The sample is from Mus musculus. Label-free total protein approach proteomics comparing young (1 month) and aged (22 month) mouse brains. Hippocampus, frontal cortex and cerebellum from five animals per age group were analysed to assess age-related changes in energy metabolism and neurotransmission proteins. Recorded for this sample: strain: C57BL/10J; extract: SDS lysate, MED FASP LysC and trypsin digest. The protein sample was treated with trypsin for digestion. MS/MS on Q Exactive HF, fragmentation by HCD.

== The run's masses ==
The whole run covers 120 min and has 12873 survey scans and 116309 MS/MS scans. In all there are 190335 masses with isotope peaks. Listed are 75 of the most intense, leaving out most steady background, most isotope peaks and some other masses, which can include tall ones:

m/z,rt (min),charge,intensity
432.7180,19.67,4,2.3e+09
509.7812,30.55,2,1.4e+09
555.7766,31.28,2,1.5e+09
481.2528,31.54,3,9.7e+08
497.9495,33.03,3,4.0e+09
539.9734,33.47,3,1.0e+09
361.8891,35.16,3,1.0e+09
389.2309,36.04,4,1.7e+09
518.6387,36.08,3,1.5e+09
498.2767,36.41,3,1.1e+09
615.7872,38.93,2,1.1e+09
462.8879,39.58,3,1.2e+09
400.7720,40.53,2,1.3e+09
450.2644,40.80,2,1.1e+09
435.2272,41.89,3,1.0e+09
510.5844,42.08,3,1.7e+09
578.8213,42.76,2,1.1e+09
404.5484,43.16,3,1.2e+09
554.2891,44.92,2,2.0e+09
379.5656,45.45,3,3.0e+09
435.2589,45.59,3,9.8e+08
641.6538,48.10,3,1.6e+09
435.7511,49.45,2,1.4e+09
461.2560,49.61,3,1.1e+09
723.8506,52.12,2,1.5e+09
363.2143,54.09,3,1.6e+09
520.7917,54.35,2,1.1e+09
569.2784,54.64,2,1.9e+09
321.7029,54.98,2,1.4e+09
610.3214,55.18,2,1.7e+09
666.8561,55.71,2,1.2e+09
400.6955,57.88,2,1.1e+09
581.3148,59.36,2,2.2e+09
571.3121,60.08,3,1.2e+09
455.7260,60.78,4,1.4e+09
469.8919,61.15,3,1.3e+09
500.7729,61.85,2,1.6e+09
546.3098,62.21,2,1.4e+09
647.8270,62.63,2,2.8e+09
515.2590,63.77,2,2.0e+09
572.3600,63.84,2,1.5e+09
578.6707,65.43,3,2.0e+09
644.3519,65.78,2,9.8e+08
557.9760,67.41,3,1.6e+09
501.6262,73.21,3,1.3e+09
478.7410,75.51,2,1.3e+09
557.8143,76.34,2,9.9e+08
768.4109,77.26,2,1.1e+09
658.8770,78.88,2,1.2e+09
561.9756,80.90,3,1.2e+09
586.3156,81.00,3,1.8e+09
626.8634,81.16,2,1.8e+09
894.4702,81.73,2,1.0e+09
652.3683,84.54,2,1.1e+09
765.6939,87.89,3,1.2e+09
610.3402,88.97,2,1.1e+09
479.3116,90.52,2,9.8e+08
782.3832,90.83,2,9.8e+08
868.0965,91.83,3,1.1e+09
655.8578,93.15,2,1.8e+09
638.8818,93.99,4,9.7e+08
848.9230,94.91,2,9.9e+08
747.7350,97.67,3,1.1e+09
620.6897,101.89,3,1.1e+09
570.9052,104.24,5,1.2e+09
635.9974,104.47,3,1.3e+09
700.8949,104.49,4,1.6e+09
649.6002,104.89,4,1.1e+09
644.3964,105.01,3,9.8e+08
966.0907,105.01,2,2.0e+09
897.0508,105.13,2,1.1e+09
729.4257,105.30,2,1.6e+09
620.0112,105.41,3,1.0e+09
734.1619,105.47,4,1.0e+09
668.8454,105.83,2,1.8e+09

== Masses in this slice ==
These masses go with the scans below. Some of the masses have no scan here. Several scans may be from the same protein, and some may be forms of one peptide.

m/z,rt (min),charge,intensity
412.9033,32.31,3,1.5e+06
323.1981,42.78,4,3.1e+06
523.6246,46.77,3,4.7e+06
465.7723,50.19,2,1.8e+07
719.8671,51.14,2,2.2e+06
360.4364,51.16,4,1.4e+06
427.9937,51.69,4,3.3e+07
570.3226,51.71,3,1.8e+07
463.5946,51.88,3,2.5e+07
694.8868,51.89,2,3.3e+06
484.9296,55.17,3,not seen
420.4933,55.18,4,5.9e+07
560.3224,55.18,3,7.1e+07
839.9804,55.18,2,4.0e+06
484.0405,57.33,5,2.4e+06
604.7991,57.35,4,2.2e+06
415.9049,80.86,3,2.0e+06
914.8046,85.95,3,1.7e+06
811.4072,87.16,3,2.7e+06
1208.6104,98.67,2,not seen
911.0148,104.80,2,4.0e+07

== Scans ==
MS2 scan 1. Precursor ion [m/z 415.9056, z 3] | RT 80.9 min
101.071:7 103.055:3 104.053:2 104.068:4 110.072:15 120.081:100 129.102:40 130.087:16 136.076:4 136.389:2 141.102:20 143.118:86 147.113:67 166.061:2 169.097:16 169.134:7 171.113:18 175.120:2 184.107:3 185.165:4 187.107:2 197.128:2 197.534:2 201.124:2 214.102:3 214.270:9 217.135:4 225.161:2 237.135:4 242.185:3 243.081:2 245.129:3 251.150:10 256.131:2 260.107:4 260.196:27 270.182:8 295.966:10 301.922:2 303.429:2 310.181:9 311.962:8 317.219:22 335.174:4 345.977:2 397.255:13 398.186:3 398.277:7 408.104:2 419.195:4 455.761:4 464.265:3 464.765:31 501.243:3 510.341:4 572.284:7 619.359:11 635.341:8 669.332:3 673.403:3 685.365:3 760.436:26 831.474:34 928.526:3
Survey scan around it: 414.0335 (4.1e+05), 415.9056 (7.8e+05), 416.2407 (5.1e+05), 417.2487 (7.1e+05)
Peaks accounted for: y1+ at 147.113 | y2+ at 260.196 | y3+ at 397.255 | y4+ at 510.341 | y5+ at 673.403 | y6+ at 760.436 | y7+ at 831.474 | y8+ at 928.526 | y8++ at 464.765 | y8+++ at 310.181 | b2+ at 171.113 | y1-H2O+ at 129.102 | y1-NH3+ at 130.087 | y2-H2O+ at 242.185 | y8-H2O++ at 455.761 | a2+ at 143.118 | int(PA-CO) at 141.102 | int(PA) at 169.097 | int(FP-CO) at 217.135 | int(FP) at 245.129 | int(IH) at 251.150 | int(PAS) at 256.131 | int(PASY) at 419.195 | int(SYIH) at 501.243 | int(PASYIH) at 669.332 | immonium H at 110.072 | immonium F at 120.081 | immonium Y at 136.076
Putative peptide: GIFPASYIHLK
Conf.: secure, 99%

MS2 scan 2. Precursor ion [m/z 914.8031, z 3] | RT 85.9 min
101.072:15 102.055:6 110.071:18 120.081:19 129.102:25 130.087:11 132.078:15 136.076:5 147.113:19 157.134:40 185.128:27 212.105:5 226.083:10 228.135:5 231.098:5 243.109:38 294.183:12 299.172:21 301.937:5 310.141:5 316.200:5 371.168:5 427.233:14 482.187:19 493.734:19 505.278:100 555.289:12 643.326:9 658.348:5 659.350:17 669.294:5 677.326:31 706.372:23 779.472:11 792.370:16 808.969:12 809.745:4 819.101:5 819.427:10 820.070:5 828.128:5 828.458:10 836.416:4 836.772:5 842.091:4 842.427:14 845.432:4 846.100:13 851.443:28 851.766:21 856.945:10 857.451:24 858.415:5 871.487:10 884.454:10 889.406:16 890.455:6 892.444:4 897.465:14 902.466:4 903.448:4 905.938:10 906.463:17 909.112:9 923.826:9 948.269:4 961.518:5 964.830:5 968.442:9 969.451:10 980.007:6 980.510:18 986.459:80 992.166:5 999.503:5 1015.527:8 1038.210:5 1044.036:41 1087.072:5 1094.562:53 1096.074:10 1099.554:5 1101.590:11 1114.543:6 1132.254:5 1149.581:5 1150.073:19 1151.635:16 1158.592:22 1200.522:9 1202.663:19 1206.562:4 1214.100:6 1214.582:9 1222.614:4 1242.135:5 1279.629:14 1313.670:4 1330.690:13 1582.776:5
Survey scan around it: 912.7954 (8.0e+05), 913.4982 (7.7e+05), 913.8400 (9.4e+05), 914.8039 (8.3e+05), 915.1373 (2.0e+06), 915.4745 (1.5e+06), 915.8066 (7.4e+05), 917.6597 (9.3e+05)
Peaks accounted for: y1+ at 147.113 | y2+ at 294.183 | y4+ at 505.278 | y6+ at 677.326 | y8+ at 889.406 | y9+ at 986.459 | y9++ at 493.734 | y10+ at 1099.554 | y15++ at 856.945 | y16++ at 906.463 | y17++ at 980.007 | y18++ at 1015.527 | y19++ at 1044.036 | y20++ at 1094.562 | y21++ at 1158.592 | y22++ at 1222.614 | y23++ at 1279.629 | b2+ at 185.128 | b3+ at 299.172 | b4+ at 427.233 | b5+ at 555.289 | y1-H2O+ at 129.102 | y1-NH3+ at 130.087 | y9-H2O+ at 968.442 | y16-H2O++ at 897.465 | y21-H2O++ at 1149.581 | y21-NH3++ at 1150.073 | y22-NH3++ at 1214.100 | a2+ at 157.134 | parent-NH3+++ at 909.112 | int(PN) at 212.105 | int(IN) at 228.135 | int(NQ) at 243.109 | int(PPN[+0.9840]) at 310.141 | int(NQQ) at 371.168 | int(PPN[+0.9840]GD) at 482.187 | immonium Q at 101.072 | immonium E at 102.055 | immonium F at 120.081 | y9-H2O+ iso1 at 969.451
Putative peptide: AINQQTGAFVEISRQLPPN[+0.9840]GDPNFK
Conf.: secure, 98%

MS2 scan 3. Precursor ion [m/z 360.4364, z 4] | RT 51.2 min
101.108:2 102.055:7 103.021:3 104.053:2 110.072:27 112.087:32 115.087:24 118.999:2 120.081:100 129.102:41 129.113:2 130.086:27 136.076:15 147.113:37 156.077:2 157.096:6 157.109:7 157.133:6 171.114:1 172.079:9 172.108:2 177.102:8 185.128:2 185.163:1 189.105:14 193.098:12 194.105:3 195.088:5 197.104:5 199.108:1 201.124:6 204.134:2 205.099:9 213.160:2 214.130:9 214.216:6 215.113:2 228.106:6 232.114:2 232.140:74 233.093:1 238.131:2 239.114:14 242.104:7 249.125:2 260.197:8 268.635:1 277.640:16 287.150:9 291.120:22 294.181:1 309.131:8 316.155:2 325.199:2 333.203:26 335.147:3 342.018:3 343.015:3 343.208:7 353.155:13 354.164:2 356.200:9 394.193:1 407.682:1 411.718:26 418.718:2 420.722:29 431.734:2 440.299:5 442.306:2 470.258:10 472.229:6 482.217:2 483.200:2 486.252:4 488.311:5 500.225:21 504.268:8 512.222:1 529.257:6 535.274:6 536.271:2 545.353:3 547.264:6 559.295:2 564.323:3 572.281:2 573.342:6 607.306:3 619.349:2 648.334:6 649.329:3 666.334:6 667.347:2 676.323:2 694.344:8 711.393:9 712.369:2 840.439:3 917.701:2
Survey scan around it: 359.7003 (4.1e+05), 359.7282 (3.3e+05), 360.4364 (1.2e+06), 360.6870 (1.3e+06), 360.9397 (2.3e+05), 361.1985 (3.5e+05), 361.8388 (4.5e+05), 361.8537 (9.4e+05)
Peaks accounted for: y1+ at 147.113 | y2+ at 294.181 | y4+ at 564.323 | y5+ at 711.393 | y5++ at 356.200 | y6+ at 840.439 | y6++ at 420.722 | y7++ at 470.258 | b2+ at 239.114 | b3+ at 353.155 | b4+ at 500.225 | y1-H2O+ at 129.102 | y1-NH3+ at 130.086 | y6-H2O++ at 411.718 | y8-NH3++ at 535.274 | b3-H2O+ at 335.147 | b4-H2O+ at 482.217 | b4-NH3+ at 483.200 | b4-NH3++ at 242.104 | a4+ at 472.229 | int(EFRN) at 547.264 | immonium K at 101.108 | immonium E at 102.055 | immonium H at 110.072 | immonium R-NH3 at 112.087 | immonium F at 120.081 | immonium R at 129.113
Putative peptide: HTNFVEFRNFK
Conf.: secure, 99%

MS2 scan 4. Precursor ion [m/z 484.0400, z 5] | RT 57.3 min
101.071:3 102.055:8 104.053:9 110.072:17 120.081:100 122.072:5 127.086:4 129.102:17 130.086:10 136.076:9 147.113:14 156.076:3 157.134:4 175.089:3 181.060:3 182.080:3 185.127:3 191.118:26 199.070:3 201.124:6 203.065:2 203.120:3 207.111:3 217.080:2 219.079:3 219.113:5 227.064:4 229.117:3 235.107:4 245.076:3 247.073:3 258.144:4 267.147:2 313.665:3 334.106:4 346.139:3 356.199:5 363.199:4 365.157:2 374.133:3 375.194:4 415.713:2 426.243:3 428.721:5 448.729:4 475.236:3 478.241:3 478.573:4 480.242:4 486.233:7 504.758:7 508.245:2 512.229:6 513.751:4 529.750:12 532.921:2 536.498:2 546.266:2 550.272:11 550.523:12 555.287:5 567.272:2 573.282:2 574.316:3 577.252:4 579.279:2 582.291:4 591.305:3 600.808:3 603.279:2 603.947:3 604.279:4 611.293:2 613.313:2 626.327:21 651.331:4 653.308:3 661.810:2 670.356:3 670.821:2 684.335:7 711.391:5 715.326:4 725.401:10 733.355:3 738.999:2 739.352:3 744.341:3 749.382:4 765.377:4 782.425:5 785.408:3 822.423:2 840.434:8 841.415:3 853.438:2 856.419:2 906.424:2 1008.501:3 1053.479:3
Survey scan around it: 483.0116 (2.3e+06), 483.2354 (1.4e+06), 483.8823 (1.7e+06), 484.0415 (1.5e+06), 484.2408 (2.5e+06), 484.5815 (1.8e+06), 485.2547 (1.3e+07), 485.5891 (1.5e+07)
Peaks accounted for: y1+ at 147.113 | y5+ at 574.316 | y6+ at 711.391 | y6++ at 356.199 | y7+ at 782.425 | y9+ at 1008.501 | y9++ at 504.758 | y10++ at 573.282 | y17+++ at 684.335 | y18+++ at 733.355 | b2+ at 219.113 | y1-H2O+ at 129.102 | y1-NH3+ at 130.086 | y2-H2O+ at 258.144 | y7-NH3+ at 765.377 | y13-H2O++ at 749.382 | a2+ at 191.118 | int(TD-H2O) at 199.070 | int(TD) at 217.080 | immonium Q at 101.071 | immonium E at 102.055 | immonium H at 110.072 | immonium F at 120.081 | immonium Y at 136.076
Putative peptide: AFFTDRYLQEHPEAHGQIEK
Conf.: probable, 90%

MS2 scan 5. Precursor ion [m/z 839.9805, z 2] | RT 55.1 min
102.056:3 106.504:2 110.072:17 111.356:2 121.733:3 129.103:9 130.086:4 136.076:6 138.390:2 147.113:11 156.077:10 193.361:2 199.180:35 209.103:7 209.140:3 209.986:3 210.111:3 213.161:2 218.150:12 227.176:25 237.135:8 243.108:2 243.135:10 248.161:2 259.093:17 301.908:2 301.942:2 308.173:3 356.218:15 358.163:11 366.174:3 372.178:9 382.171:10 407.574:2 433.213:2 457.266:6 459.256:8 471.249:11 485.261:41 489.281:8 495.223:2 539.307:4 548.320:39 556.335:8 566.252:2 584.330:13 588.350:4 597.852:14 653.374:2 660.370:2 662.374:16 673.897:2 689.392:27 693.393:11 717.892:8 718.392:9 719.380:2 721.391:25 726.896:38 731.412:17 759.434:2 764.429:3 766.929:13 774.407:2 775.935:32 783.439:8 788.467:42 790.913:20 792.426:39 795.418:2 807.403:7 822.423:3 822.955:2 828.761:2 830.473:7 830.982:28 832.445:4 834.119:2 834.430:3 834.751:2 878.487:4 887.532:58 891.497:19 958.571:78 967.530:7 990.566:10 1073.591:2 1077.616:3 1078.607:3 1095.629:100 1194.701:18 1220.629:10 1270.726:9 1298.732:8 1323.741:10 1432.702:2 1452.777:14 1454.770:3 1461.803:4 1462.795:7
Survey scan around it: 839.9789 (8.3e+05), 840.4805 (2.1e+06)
Peaks accounted for: y1+ at 147.113 | y2+ at 218.150 | y4+ at 489.281 | y5+ at 588.350 | y6+ at 689.392 | y7+ at 788.467 | y8+ at 887.532 | y9+ at 958.571 | y10+ at 1095.629 | y10++ at 548.320 | y11+ at 1194.701 | y11++ at 597.852 | y12+ at 1323.741 | y12++ at 662.374 | y13+ at 1452.777 | y13++ at 726.896 | y14++ at 783.439 | b2+ at 227.176 | b3+ at 356.218 | b4+ at 485.261 | b5+ at 584.330 | b6+ at 721.391 | b7+ at 792.426 | b8+ at 891.497 | b9+ at 990.566 | b12++ at 673.897 | b13+ at 1461.803 | b13++ at 731.412 | b14++ at 766.929 | y1-H2O+ at 129.103 | y1-NH3+ at 130.086 | y10-H2O+ at 1077.616 | y10-NH3+ at 1078.607 | y10-H2O++ at 539.307 | y12-H2O++ at 653.374 | y13-H2O++ at 717.892 | y13-NH3++ at 718.392 | b7-H2O+ at 774.407 | b10-H2O+ at 1073.591 | a2+ at 199.180 | a4+ at 457.266 | a5+ at 556.335 | a6+ at 693.393 | a7+ at 764.429 | parent-H2O++ at 830.982 | int(HA) at 209.103 | int(VH-CO) at 209.140 | int(VH) at 237.135 | int(IE) at 243.135 | int(EE) at 259.093 | int(VHA) at 308.173 | int(EEV) at 358.163 | int(IEE) at 372.178 | int(IEEV) at 471.249 | int(EEVH) at 495.223 | immonium E at 102.056 | immonium H at 110.072 | b13+ iso1 at 1462.795
Putative peptide: LIEEVHAVVTVRDAK
Conf.: secure, 99%

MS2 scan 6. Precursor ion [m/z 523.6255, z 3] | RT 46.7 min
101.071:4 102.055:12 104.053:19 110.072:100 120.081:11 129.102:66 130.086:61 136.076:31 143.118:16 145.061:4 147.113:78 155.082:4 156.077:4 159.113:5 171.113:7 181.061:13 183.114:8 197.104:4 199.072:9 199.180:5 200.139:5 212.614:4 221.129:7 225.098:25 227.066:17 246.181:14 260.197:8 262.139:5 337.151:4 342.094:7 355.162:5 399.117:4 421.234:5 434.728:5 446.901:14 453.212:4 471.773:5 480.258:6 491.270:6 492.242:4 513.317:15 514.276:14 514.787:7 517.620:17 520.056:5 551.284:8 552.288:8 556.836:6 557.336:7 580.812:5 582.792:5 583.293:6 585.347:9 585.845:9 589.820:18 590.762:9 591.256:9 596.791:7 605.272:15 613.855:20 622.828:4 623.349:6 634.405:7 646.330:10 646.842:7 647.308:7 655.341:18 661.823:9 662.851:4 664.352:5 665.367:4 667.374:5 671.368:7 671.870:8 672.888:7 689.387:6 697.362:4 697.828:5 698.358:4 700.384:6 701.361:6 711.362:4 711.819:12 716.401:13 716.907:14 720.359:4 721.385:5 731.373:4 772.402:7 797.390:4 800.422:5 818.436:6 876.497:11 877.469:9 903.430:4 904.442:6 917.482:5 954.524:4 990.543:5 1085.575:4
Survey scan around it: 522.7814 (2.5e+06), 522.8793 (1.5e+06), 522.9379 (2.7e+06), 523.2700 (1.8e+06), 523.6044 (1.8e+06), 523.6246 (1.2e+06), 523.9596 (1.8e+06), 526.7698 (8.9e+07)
Peaks accounted for: y1+ at 147.113 | y2+ at 260.197 | y8+ at 877.469 | y9+ at 990.543 | y12++ at 623.349 | y13++ at 672.888 | y14++ at 716.401 | b2+ at 225.098 | b5+ at 480.258 | b12++ at 589.820 | b13++ at 655.341 | y1-H2O+ at 129.102 | y1-NH3+ at 130.086 | y6-H2O+ at 646.330 | y6-NH3+ at 647.308 | y11-H2O++ at 585.845 | b12-H2O++ at 580.812 | a2+ at 197.104 | parent-H2O+++ at 517.620 | immonium E at 102.055 | immonium M at 104.053 | immonium H at 110.072 | y14++ iso1 at 716.907
Putative peptide: HSVGVVIGRSGEMIK
Conf.: secure, 99%

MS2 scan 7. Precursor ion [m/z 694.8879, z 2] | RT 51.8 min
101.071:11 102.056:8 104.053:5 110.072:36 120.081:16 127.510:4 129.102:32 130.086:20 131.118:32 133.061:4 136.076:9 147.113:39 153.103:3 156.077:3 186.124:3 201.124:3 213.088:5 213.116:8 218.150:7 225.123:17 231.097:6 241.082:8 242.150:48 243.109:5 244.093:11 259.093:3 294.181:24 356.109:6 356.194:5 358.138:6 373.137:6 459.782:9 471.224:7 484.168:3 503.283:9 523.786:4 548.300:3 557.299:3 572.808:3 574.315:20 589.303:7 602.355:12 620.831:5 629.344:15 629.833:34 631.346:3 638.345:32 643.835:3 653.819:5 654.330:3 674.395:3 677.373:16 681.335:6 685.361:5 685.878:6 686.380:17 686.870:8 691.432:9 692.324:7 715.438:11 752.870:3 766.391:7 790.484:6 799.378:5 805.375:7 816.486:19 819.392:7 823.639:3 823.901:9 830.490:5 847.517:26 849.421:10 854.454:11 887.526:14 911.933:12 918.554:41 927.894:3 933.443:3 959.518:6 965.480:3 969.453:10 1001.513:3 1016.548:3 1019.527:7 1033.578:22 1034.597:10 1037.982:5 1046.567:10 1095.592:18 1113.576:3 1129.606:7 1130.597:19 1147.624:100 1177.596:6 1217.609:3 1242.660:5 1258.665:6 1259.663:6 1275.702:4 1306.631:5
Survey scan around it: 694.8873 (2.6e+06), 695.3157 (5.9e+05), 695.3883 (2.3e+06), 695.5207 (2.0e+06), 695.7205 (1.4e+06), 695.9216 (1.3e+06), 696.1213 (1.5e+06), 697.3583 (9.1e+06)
Peaks accounted for: y1+ at 147.113 | y2+ at 294.181 | y5+ at 691.432 | y7+ at 847.517 | y8+ at 918.554 | y8++ at 459.782 | y9+ at 1033.578 | y10+ at 1147.624 | y10++ at 574.315 | y11++ at 638.345 | b2+ at 242.150 | b3+ at 356.194 | b4+ at 471.224 | b8+ at 854.454 | b10+ at 1095.592 | b10++ at 548.300 | b11+ at 1242.660 | y1-H2O+ at 129.102 | y1-NH3+ at 130.086 | y5-NH3+ at 674.395 | y7-NH3+ at 830.490 | y9-NH3+ at 1016.548 | y10-H2O+ at 1129.606 | y10-NH3+ at 1130.597 | y11-NH3+ at 1258.665 | y11-H2O++ at 629.344 | y11-NH3++ at 629.833 | b2-NH3+ at 225.123 | parent-H2O++ at 685.878 | parent-NH3++ at 686.380 | int(QN) at 243.109 | int(DAG) at 244.093 | int(QND) at 358.138 | immonium Q at 101.071 | immonium F at 120.081 | y11-NH3+ iso1 at 1259.663
Putative peptide: IQNDAGVRIQFK
Conf.: secure, 99%

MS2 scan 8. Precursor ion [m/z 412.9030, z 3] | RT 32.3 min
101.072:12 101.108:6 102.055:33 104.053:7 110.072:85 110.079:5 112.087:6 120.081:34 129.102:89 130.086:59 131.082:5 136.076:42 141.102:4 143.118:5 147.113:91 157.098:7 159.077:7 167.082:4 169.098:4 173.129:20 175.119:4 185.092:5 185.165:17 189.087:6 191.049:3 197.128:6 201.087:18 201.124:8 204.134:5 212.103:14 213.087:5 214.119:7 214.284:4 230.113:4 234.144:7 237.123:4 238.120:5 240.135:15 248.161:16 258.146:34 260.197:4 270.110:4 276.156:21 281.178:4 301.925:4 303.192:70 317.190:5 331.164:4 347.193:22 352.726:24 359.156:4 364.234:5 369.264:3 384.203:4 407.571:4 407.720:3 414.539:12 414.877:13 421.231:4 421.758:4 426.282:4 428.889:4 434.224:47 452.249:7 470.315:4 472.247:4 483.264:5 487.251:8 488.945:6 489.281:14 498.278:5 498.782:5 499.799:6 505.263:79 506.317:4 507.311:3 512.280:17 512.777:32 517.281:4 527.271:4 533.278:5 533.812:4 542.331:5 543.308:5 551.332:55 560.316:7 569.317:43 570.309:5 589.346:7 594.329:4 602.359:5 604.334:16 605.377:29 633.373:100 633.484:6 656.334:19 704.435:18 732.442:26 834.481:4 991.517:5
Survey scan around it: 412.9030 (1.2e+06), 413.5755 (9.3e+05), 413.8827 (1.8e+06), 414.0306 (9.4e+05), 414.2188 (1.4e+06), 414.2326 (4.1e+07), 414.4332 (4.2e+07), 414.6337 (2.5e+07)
Peaks accounted for: y1+ at 147.113 | y2+ at 276.156 | y3+ at 347.193 | y4+ at 434.224 | y5+ at 505.263 | y6+ at 604.334 | y7++ at 384.203 | y9++ at 512.777 | y10++ at 569.317 | b3+ at 369.264 | b4+ at 470.315 | b5+ at 633.373 | b5++ at 317.190 | b6+ at 732.442 | y1-H2O+ at 129.102 | y1-NH3+ at 130.086 | y2-H2O+ at 258.146 | y5-H2O+ at 487.251 | y10-H2O++ at 560.316 | a2+ at 185.165 | a5+ at 605.377 | int(AS-CO) at 131.082 | int(AS) at 159.077 | int(AE) at 201.087 | int(ASA-H2O) at 212.103 | int(ASA) at 230.113 | int(ASAE) at 359.156 | immonium K at 101.108 | immonium E at 102.055 | immonium R-NH3 at 112.087 | immonium Y at 136.076
Putative peptide: VLRTYVASAEK
Conf.: secure, 99%

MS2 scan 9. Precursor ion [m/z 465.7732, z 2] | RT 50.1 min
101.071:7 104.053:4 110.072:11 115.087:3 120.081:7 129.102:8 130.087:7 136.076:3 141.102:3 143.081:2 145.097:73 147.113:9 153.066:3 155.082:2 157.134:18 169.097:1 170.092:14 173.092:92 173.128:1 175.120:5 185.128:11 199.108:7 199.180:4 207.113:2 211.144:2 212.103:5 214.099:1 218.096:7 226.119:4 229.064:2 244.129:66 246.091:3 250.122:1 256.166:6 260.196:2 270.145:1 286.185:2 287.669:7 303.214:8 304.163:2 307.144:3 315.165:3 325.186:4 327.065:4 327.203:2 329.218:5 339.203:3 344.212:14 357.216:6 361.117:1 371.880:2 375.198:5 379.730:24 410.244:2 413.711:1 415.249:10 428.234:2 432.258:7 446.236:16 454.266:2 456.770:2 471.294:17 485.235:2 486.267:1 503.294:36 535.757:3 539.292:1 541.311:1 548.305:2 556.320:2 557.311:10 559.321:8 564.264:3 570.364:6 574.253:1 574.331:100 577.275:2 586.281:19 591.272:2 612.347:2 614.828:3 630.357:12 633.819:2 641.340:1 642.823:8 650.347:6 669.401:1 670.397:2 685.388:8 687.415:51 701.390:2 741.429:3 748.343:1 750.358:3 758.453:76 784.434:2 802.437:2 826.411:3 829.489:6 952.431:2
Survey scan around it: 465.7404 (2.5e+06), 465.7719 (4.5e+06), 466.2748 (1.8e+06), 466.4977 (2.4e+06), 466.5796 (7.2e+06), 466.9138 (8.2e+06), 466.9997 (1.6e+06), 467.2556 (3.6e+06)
Peaks accounted for: none made
Putative peptide: not identified

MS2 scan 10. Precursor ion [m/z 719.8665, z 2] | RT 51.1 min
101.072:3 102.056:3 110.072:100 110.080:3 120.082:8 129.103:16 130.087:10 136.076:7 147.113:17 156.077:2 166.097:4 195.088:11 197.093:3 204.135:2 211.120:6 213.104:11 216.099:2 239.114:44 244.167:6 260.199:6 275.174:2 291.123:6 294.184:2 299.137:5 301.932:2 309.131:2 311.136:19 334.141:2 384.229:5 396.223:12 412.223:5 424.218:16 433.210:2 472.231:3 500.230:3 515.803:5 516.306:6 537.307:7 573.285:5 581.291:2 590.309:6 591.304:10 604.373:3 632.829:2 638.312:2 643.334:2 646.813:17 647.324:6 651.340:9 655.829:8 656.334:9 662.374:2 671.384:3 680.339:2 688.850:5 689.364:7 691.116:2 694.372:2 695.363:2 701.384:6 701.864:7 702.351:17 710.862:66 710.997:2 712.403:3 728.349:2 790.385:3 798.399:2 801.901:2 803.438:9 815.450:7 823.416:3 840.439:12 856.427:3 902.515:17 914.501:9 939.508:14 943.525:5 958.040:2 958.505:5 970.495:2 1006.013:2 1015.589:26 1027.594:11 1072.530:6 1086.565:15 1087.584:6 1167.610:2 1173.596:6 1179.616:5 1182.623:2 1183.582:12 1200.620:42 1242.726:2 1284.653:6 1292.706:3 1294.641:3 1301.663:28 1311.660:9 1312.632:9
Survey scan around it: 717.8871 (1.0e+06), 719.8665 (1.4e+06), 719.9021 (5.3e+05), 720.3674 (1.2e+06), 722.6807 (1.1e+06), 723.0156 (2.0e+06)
The same neutral mass as scan 3, in a different charge state and at about the same time. Recurring here: that scan's b2+, b4+, y1+, y2+ and y6+.
Peaks accounted for: y1+ at 147.113 | y2+ at 294.184 | y6+ at 840.439 | y7+ at 939.508 | y8+ at 1086.565 | y9+ at 1200.620 | y10+ at 1301.663 | y10++ at 651.340 | b2+ at 239.114 | b4+ at 500.230 | b6+ at 728.349 | b9++ at 573.285 | b10++ at 646.813 | y1-H2O+ at 129.103 | y1-NH3+ at 130.087 | y5-NH3+ at 694.372 | y6-NH3+ at 823.416 | y9-H2O+ at 1182.623 | y9-NH3+ at 1183.582 | y10-NH3+ at 1284.653 | b5-H2O+ at 581.291 | a2+ at 211.120 | a4+ at 472.231 | parent-H2O++ at 710.862 | int(TN) at 216.099 | immonium E at 102.056 | immonium H at 110.072 | immonium F at 120.082
Putative peptide: HTNFVEFRNFK
Conf.: secure, 99%

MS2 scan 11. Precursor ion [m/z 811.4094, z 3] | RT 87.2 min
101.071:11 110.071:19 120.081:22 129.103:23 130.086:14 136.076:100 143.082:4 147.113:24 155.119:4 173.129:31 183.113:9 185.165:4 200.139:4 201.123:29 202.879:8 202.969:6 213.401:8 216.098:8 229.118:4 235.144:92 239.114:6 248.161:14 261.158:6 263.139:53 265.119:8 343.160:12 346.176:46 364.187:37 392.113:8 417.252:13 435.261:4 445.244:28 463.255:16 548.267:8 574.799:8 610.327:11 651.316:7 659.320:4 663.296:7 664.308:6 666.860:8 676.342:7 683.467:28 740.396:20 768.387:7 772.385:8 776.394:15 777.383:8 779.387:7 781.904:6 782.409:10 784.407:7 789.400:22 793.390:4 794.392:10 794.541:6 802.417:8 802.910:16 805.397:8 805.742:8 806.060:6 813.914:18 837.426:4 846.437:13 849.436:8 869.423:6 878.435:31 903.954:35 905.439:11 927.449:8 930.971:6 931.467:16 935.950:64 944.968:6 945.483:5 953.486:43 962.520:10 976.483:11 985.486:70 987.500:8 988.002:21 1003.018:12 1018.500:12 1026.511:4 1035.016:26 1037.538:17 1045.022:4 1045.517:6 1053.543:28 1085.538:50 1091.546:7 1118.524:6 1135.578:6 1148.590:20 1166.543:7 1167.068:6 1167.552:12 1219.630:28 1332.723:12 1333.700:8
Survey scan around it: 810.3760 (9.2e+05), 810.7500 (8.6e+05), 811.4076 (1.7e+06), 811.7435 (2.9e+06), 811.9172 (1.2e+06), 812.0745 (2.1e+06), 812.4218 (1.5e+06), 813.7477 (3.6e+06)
Peaks accounted for: y1+ at 147.113 | y2+ at 248.161 | y7+ at 849.436 | y8+ at 962.520 | y10+ at 1148.590 | y10++ at 574.799 | y11+ at 1219.630 | y12+ at 1332.723 | y12++ at 666.860 | y13++ at 740.396 | y14++ at 813.914 | y15++ at 878.435 | y16++ at 935.950 | y18++ at 1035.016 | y19++ at 1085.538 | y20++ at 1167.068 | b2+ at 263.139 | b3+ at 364.187 | b4+ at 463.255 | b17++ at 985.486 | y1-H2O+ at 129.103 | y1-NH3+ at 130.086 | y15-CH4SO++ at 846.437 | y15-H2O++ at 869.423 | y18-CH4SO++ at 1003.018 | y18-NH3++ at 1026.511 | y19-CH4SO++ at 1053.543 | b3-H2O+ at 346.176 | b4-H2O+ at 445.244 | b17-H2O++ at 976.483 | a2+ at 235.144 | a4+ at 435.261 | parent-H2O+++ at 805.397 | int(TV-CO) at 173.129 | int(TV-H2O) at 183.113 | int(TV) at 201.123 | int(SQ) at 216.098 | int(FL) at 261.158 | int(YT) at 265.119 | int(DEM[+15.9949]) at 392.113 | immonium Q at 101.071 | immonium F at 120.081 | immonium Y at 136.076
Putative peptide: VYTVVDEM[+15.9949]FLAGEIRETSQTK
Conf.: secure, 99%

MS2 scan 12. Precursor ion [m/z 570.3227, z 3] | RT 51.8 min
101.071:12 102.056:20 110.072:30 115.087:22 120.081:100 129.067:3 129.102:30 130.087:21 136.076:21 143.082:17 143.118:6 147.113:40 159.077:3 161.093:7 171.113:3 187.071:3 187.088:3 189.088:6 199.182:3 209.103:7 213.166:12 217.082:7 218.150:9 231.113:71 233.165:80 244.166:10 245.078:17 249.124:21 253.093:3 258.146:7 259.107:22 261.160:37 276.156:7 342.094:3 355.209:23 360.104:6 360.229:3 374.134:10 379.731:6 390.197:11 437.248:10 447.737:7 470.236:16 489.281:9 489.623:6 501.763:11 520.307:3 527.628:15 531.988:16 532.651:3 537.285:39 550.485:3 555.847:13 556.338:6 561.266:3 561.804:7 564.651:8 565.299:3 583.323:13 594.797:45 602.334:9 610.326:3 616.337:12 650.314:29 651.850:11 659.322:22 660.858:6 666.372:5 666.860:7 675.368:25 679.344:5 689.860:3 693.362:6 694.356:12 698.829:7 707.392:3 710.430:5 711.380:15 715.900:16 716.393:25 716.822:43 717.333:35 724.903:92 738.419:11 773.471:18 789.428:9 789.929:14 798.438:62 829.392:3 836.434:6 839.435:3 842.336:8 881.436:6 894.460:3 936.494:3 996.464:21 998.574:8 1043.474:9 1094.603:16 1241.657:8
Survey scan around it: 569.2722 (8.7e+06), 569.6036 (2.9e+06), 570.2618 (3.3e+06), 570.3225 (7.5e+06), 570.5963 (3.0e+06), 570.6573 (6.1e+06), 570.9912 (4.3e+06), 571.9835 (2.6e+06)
Peaks accounted for: y1+ at 147.113 | y2+ at 218.150 | y3+ at 355.209 | y4+ at 470.236 | y5+ at 583.323 | y6+ at 711.380 | y7+ at 839.435 | y8+ at 936.494 | y12++ at 675.368 | y13++ at 724.903 | y14++ at 798.438 | b2+ at 261.160 | b3+ at 360.229 | b7+ at 773.471 | b9+ at 998.574 | y1-H2O+ at 129.102 | y1-NH3+ at 130.087 | y6-H2O+ at 693.362 | y6-NH3+ at 694.356 | y12-NH3++ at 666.860 | y13-H2O++ at 715.900 | y13-NH3++ at 716.393 | y14-H2O++ at 789.428 | y14-NH3++ at 789.929 | a2+ at 233.165 | parent-NH3+++ at 564.651 | int(HA) at 209.103 | int(DH) at 253.093 | immonium Q at 101.071 | immonium H at 110.072 | immonium F at 120.081
Putative peptide: LFVIRGSPQQIDHAK
Conf.: secure, 99%

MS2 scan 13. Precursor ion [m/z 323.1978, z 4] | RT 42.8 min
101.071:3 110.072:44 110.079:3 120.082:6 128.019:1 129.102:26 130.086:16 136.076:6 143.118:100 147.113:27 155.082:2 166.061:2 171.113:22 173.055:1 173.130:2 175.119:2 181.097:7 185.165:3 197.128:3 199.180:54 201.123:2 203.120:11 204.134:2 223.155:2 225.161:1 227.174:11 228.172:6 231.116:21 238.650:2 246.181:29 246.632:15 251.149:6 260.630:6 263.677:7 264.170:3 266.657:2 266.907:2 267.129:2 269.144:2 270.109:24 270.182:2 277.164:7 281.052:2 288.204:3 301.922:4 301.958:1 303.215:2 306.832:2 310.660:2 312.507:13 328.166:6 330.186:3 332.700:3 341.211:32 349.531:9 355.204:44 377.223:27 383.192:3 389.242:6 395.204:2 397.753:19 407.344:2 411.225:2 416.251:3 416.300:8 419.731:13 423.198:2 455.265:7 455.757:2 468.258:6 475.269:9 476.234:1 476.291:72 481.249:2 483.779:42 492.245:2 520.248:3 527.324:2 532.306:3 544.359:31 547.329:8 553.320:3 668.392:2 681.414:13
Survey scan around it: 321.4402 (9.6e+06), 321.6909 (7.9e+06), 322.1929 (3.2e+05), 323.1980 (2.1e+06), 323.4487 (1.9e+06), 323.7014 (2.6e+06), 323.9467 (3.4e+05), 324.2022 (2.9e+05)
Peaks accounted for: y1+ at 147.113 | y2+ at 303.215 | y3+ at 416.300 | y4+ at 544.359 | y5+ at 681.414 | y5++ at 341.211 | y6++ at 397.753 | y7++ at 455.265 | y8++ at 483.779 | y9++ at 532.306 | y9+++ at 355.204 | y9++++ at 266.657 | b2+ at 227.174 | y1-H2O+ at 129.102 | y1-NH3+ at 130.086 | y4-NH3+ at 527.324 | y4-NH3++ at 264.170 | y5-NH3++ at 332.700 | y6-NH3++ at 389.242 | y8-NH3++ at 475.269 | a2+ at 199.180 | int(PG) at 155.082 | int(GD) at 173.055 | int(IH-CO) at 223.155 | int(IH) at 251.149 | int(PGD) at 270.109 | int(LPGD) at 383.192 | int(GDIH) at 423.198 | int(PGDIH) at 520.248 | immonium Q at 101.071 | immonium H at 110.072 | y9++++ iso1 at 266.907
Putative peptide: LLPGDIHQIRK
Conf.: secure, 99%

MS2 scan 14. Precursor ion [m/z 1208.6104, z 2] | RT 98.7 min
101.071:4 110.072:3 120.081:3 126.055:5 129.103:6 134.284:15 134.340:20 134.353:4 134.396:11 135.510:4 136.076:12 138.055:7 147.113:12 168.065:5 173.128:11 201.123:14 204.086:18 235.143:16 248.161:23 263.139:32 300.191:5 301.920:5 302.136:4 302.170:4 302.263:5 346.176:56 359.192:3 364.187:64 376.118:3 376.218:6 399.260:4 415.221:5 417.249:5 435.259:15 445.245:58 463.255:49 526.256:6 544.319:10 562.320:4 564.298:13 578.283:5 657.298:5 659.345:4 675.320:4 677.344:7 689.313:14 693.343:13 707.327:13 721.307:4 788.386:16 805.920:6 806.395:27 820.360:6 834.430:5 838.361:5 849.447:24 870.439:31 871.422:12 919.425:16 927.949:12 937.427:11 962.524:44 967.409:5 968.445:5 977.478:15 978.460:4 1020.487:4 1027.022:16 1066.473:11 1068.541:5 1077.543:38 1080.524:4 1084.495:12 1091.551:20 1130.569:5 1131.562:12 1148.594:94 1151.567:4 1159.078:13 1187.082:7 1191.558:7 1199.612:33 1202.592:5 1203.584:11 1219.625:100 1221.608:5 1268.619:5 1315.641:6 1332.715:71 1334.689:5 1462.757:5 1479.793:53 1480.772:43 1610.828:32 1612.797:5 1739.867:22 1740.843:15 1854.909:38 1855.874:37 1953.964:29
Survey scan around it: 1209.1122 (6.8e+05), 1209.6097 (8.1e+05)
Relative to scan 11, the neutral mass is about 16.00 Da lighter. Recurring here: scan 11's b4+, y1+, y2+, y7+, y8+, y10+, y11+ and y12+. Moved by the same mass, divided by the ion's charge: scan 11's b17++ to 977.478, y14++ to 805.920, y15++ to 870.439, y16++ to 927.949, y18++ to 1027.022.
Peaks accounted for: y1+ at 147.113 | y2+ at 248.161 | y3+ at 376.218 | y5+ at 564.298 | y6+ at 693.343 | y7+ at 849.447 | y8+ at 962.524 | y9+ at 1091.551 | y10+ at 1148.594 | y11+ at 1219.625 | y12+ at 1332.715 | y13+ at 1479.793 | y14+ at 1610.828 | y14++ at 805.920 | y15+ at 1739.867 | y15++ at 870.439 | y16+ at 1854.909 | y16++ at 927.949 | y18++ at 1027.022 | y19++ at 1077.543 | y20++ at 1159.078 | b2+ at 263.139 | b3+ at 364.187 | b4+ at 463.255 | b5+ at 562.320 | b6+ at 677.344 | b7+ at 806.395 | b8+ at 937.427 | b9+ at 1084.495 | b11+ at 1268.619 | b17+ at 1953.964 | b17++ at 977.478 | y1-H2O+ at 129.103 | y3-NH3+ at 359.192 | y6-H2O+ at 675.320 | y10-H2O+ at 1130.569 | y10-NH3+ at 1131.562 | y11-NH3+ at 1202.592 | y13-NH3+ at 1462.757 | y19-H2O++ at 1068.541 | b3-H2O+ at 346.176 | b4-H2O+ at 445.245 | b5-H2O+ at 544.319 | b6-H2O+ at 659.345 | b7-H2O+ at 788.386 | b8-H2O+ at 919.425 | b9-H2O+ at 1066.473 | a2+ at 235.143 | a4+ at 435.259 | parent-H2O++ at 1199.612 | int(TV-CO) at 173.128 | int(TV) at 201.123 | int(TVV) at 300.191 | int(DEM) at 376.118 | int(TVVD) at 415.221 | immonium Q at 101.071 | immonium F at 120.081 | immonium Y at 136.076
Putative peptide: VYTVVDEMFLAGEIRETSQTK
Conf.: secure, 99%

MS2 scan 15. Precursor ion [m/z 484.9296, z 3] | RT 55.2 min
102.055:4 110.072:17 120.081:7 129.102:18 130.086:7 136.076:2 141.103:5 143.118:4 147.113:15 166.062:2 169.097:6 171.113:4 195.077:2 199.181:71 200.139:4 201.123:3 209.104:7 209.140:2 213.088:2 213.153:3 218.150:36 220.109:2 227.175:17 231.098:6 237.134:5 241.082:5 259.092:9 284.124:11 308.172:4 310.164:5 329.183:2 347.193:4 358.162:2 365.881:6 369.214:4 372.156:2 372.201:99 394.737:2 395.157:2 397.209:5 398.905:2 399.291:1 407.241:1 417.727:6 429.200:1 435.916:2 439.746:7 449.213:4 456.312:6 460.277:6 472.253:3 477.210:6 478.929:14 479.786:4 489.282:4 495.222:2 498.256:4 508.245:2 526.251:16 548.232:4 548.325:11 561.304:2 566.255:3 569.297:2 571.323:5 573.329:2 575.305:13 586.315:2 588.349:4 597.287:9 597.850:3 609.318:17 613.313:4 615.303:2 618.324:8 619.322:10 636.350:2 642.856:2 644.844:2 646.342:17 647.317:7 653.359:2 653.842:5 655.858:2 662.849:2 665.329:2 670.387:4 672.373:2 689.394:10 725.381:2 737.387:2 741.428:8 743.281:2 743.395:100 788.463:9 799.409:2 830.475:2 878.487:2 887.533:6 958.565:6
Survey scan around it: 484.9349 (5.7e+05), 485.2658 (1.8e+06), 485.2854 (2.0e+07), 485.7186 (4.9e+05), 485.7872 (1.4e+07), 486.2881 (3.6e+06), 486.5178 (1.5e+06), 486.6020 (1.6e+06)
Against scan 5, this peptide measures about 226.18 Da lighter. The peaks in common include that scan's y4+, y5+, y6+, y7+, y8+, y9+, y10++ and y11++. Shifted by that mass, divided by the ion's charge: scan 5's b6+ to 495.222 (b4+ here), b7+ to 566.255 (b5+ here), b8+ to 665.329 (b6+ here), b13++ to 618.324 (b11++ here), b14++ to 653.842 (b12++ here).
Peaks accounted for: y1+ at 147.113 | y2+ at 218.150 | y4+ at 489.282 | y5+ at 588.349 | y6+ at 689.394 | y7+ at 788.463 | y7++ at 394.737 | y8+ at 887.533 | y9+ at 958.565 | y9++ at 479.786 | y10++ at 548.325 | y10+++ at 365.881 | y11++ at 597.850 | y11+++ at 398.905 | b2+ at 259.092 | b3+ at 358.162 | b4+ at 495.222 | b5+ at 566.255 | b6+ at 665.329 | b11++ at 618.324 | b12++ at 653.842 | y1-H2O+ at 129.102 | y1-NH3+ at 130.086 | y2-H2O+ at 200.139 | y2-NH3+ at 201.123 | y4-NH3+ at 472.253 | y5-NH3+ at 571.323 | y6-NH3+ at 672.373 | y12-H2O++ at 653.359 | b2-H2O+ at 241.082 | b4-H2O+ at 477.210 | b6-H2O+ at 647.317 | b11-H2O++ at 609.318 | b12-H2O++ at 644.844 | a1+ at 102.055 | a2+ at 231.098 | parent-H2O+++ at 478.929 | int(VHA) at 308.172 | int(VHAV) at 407.241 | immonium H at 110.072
Putative peptide: EEVHAVVTVRDAK
Conf.: probable, 90%

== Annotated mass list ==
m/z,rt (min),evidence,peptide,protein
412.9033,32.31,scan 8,VLRTYVASAEK,Dock1
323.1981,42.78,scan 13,LLPGDIHQIRK,Dock1
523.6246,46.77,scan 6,HSVGVVIGRSGEMIK,Khsrp
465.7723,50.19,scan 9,not assigned,-
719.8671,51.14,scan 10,HTNFVEFRNFK,Ap2s1
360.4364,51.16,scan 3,HTNFVEFRNFK,Ap2s1
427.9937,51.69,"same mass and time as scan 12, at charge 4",LFVIRGSPQQIDHAK,Khsrp
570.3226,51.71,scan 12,LFVIRGSPQQIDHAK,Khsrp
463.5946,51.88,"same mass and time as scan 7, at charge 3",IQNDAGVRIQFK,Khsrp (or a close relative)
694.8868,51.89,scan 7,IQNDAGVRIQFK,Khsrp (or a close relative)
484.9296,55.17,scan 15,EEVHAVVTVRDAK,Ap2s1
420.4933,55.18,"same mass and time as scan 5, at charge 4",LIEEVHAVVTVRDAK,Ap2s1
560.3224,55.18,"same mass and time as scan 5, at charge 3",LIEEVHAVVTVRDAK,Ap2s1
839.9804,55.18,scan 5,LIEEVHAVVTVRDAK,Ap2s1
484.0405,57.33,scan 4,AFFTDRYLQEHPEAHGQIEK,Dock1
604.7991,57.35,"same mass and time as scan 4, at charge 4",AFFTDRYLQEHPEAHGQIEK,Dock1
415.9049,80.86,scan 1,GIFPASYIHLK,Dock1
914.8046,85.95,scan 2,AINQQTGAFVEISRQLPPN[+0.9840]GDPNFK,Khsrp
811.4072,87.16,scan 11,VYTVVDEM[+15.9949]FLAGEIRETSQTK,Ap2s1
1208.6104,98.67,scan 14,VYTVVDEMFLAGEIRETSQTK,Ap2s1
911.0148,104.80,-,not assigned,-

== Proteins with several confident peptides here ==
- Scans 1, 4, 8 and 13: 4 peptides of Dedicator of cytokinesis protein 1 (Dock1, Q8BUR4). These scans cover residues 58-68, 387-397, 718-728 and 1544-1563 of its 1865 residues.
- Scans 2, 6, 7 and 12: 4 peptides of Far upstream element-binding protein 2 (Khsrp, Q3U0V1). These scans cover residues 333-347, 349-360 and 450-489 of its 748 residues. 1 of the peptides could also come from a close relative.
- Scans 3, 5, 10, 11, 14 and 15: 4 peptides of AP-2 complex subunit sigma (Ap2s1, P62743). These scans cover residues 31-56 and 110-130 of its 142 residues.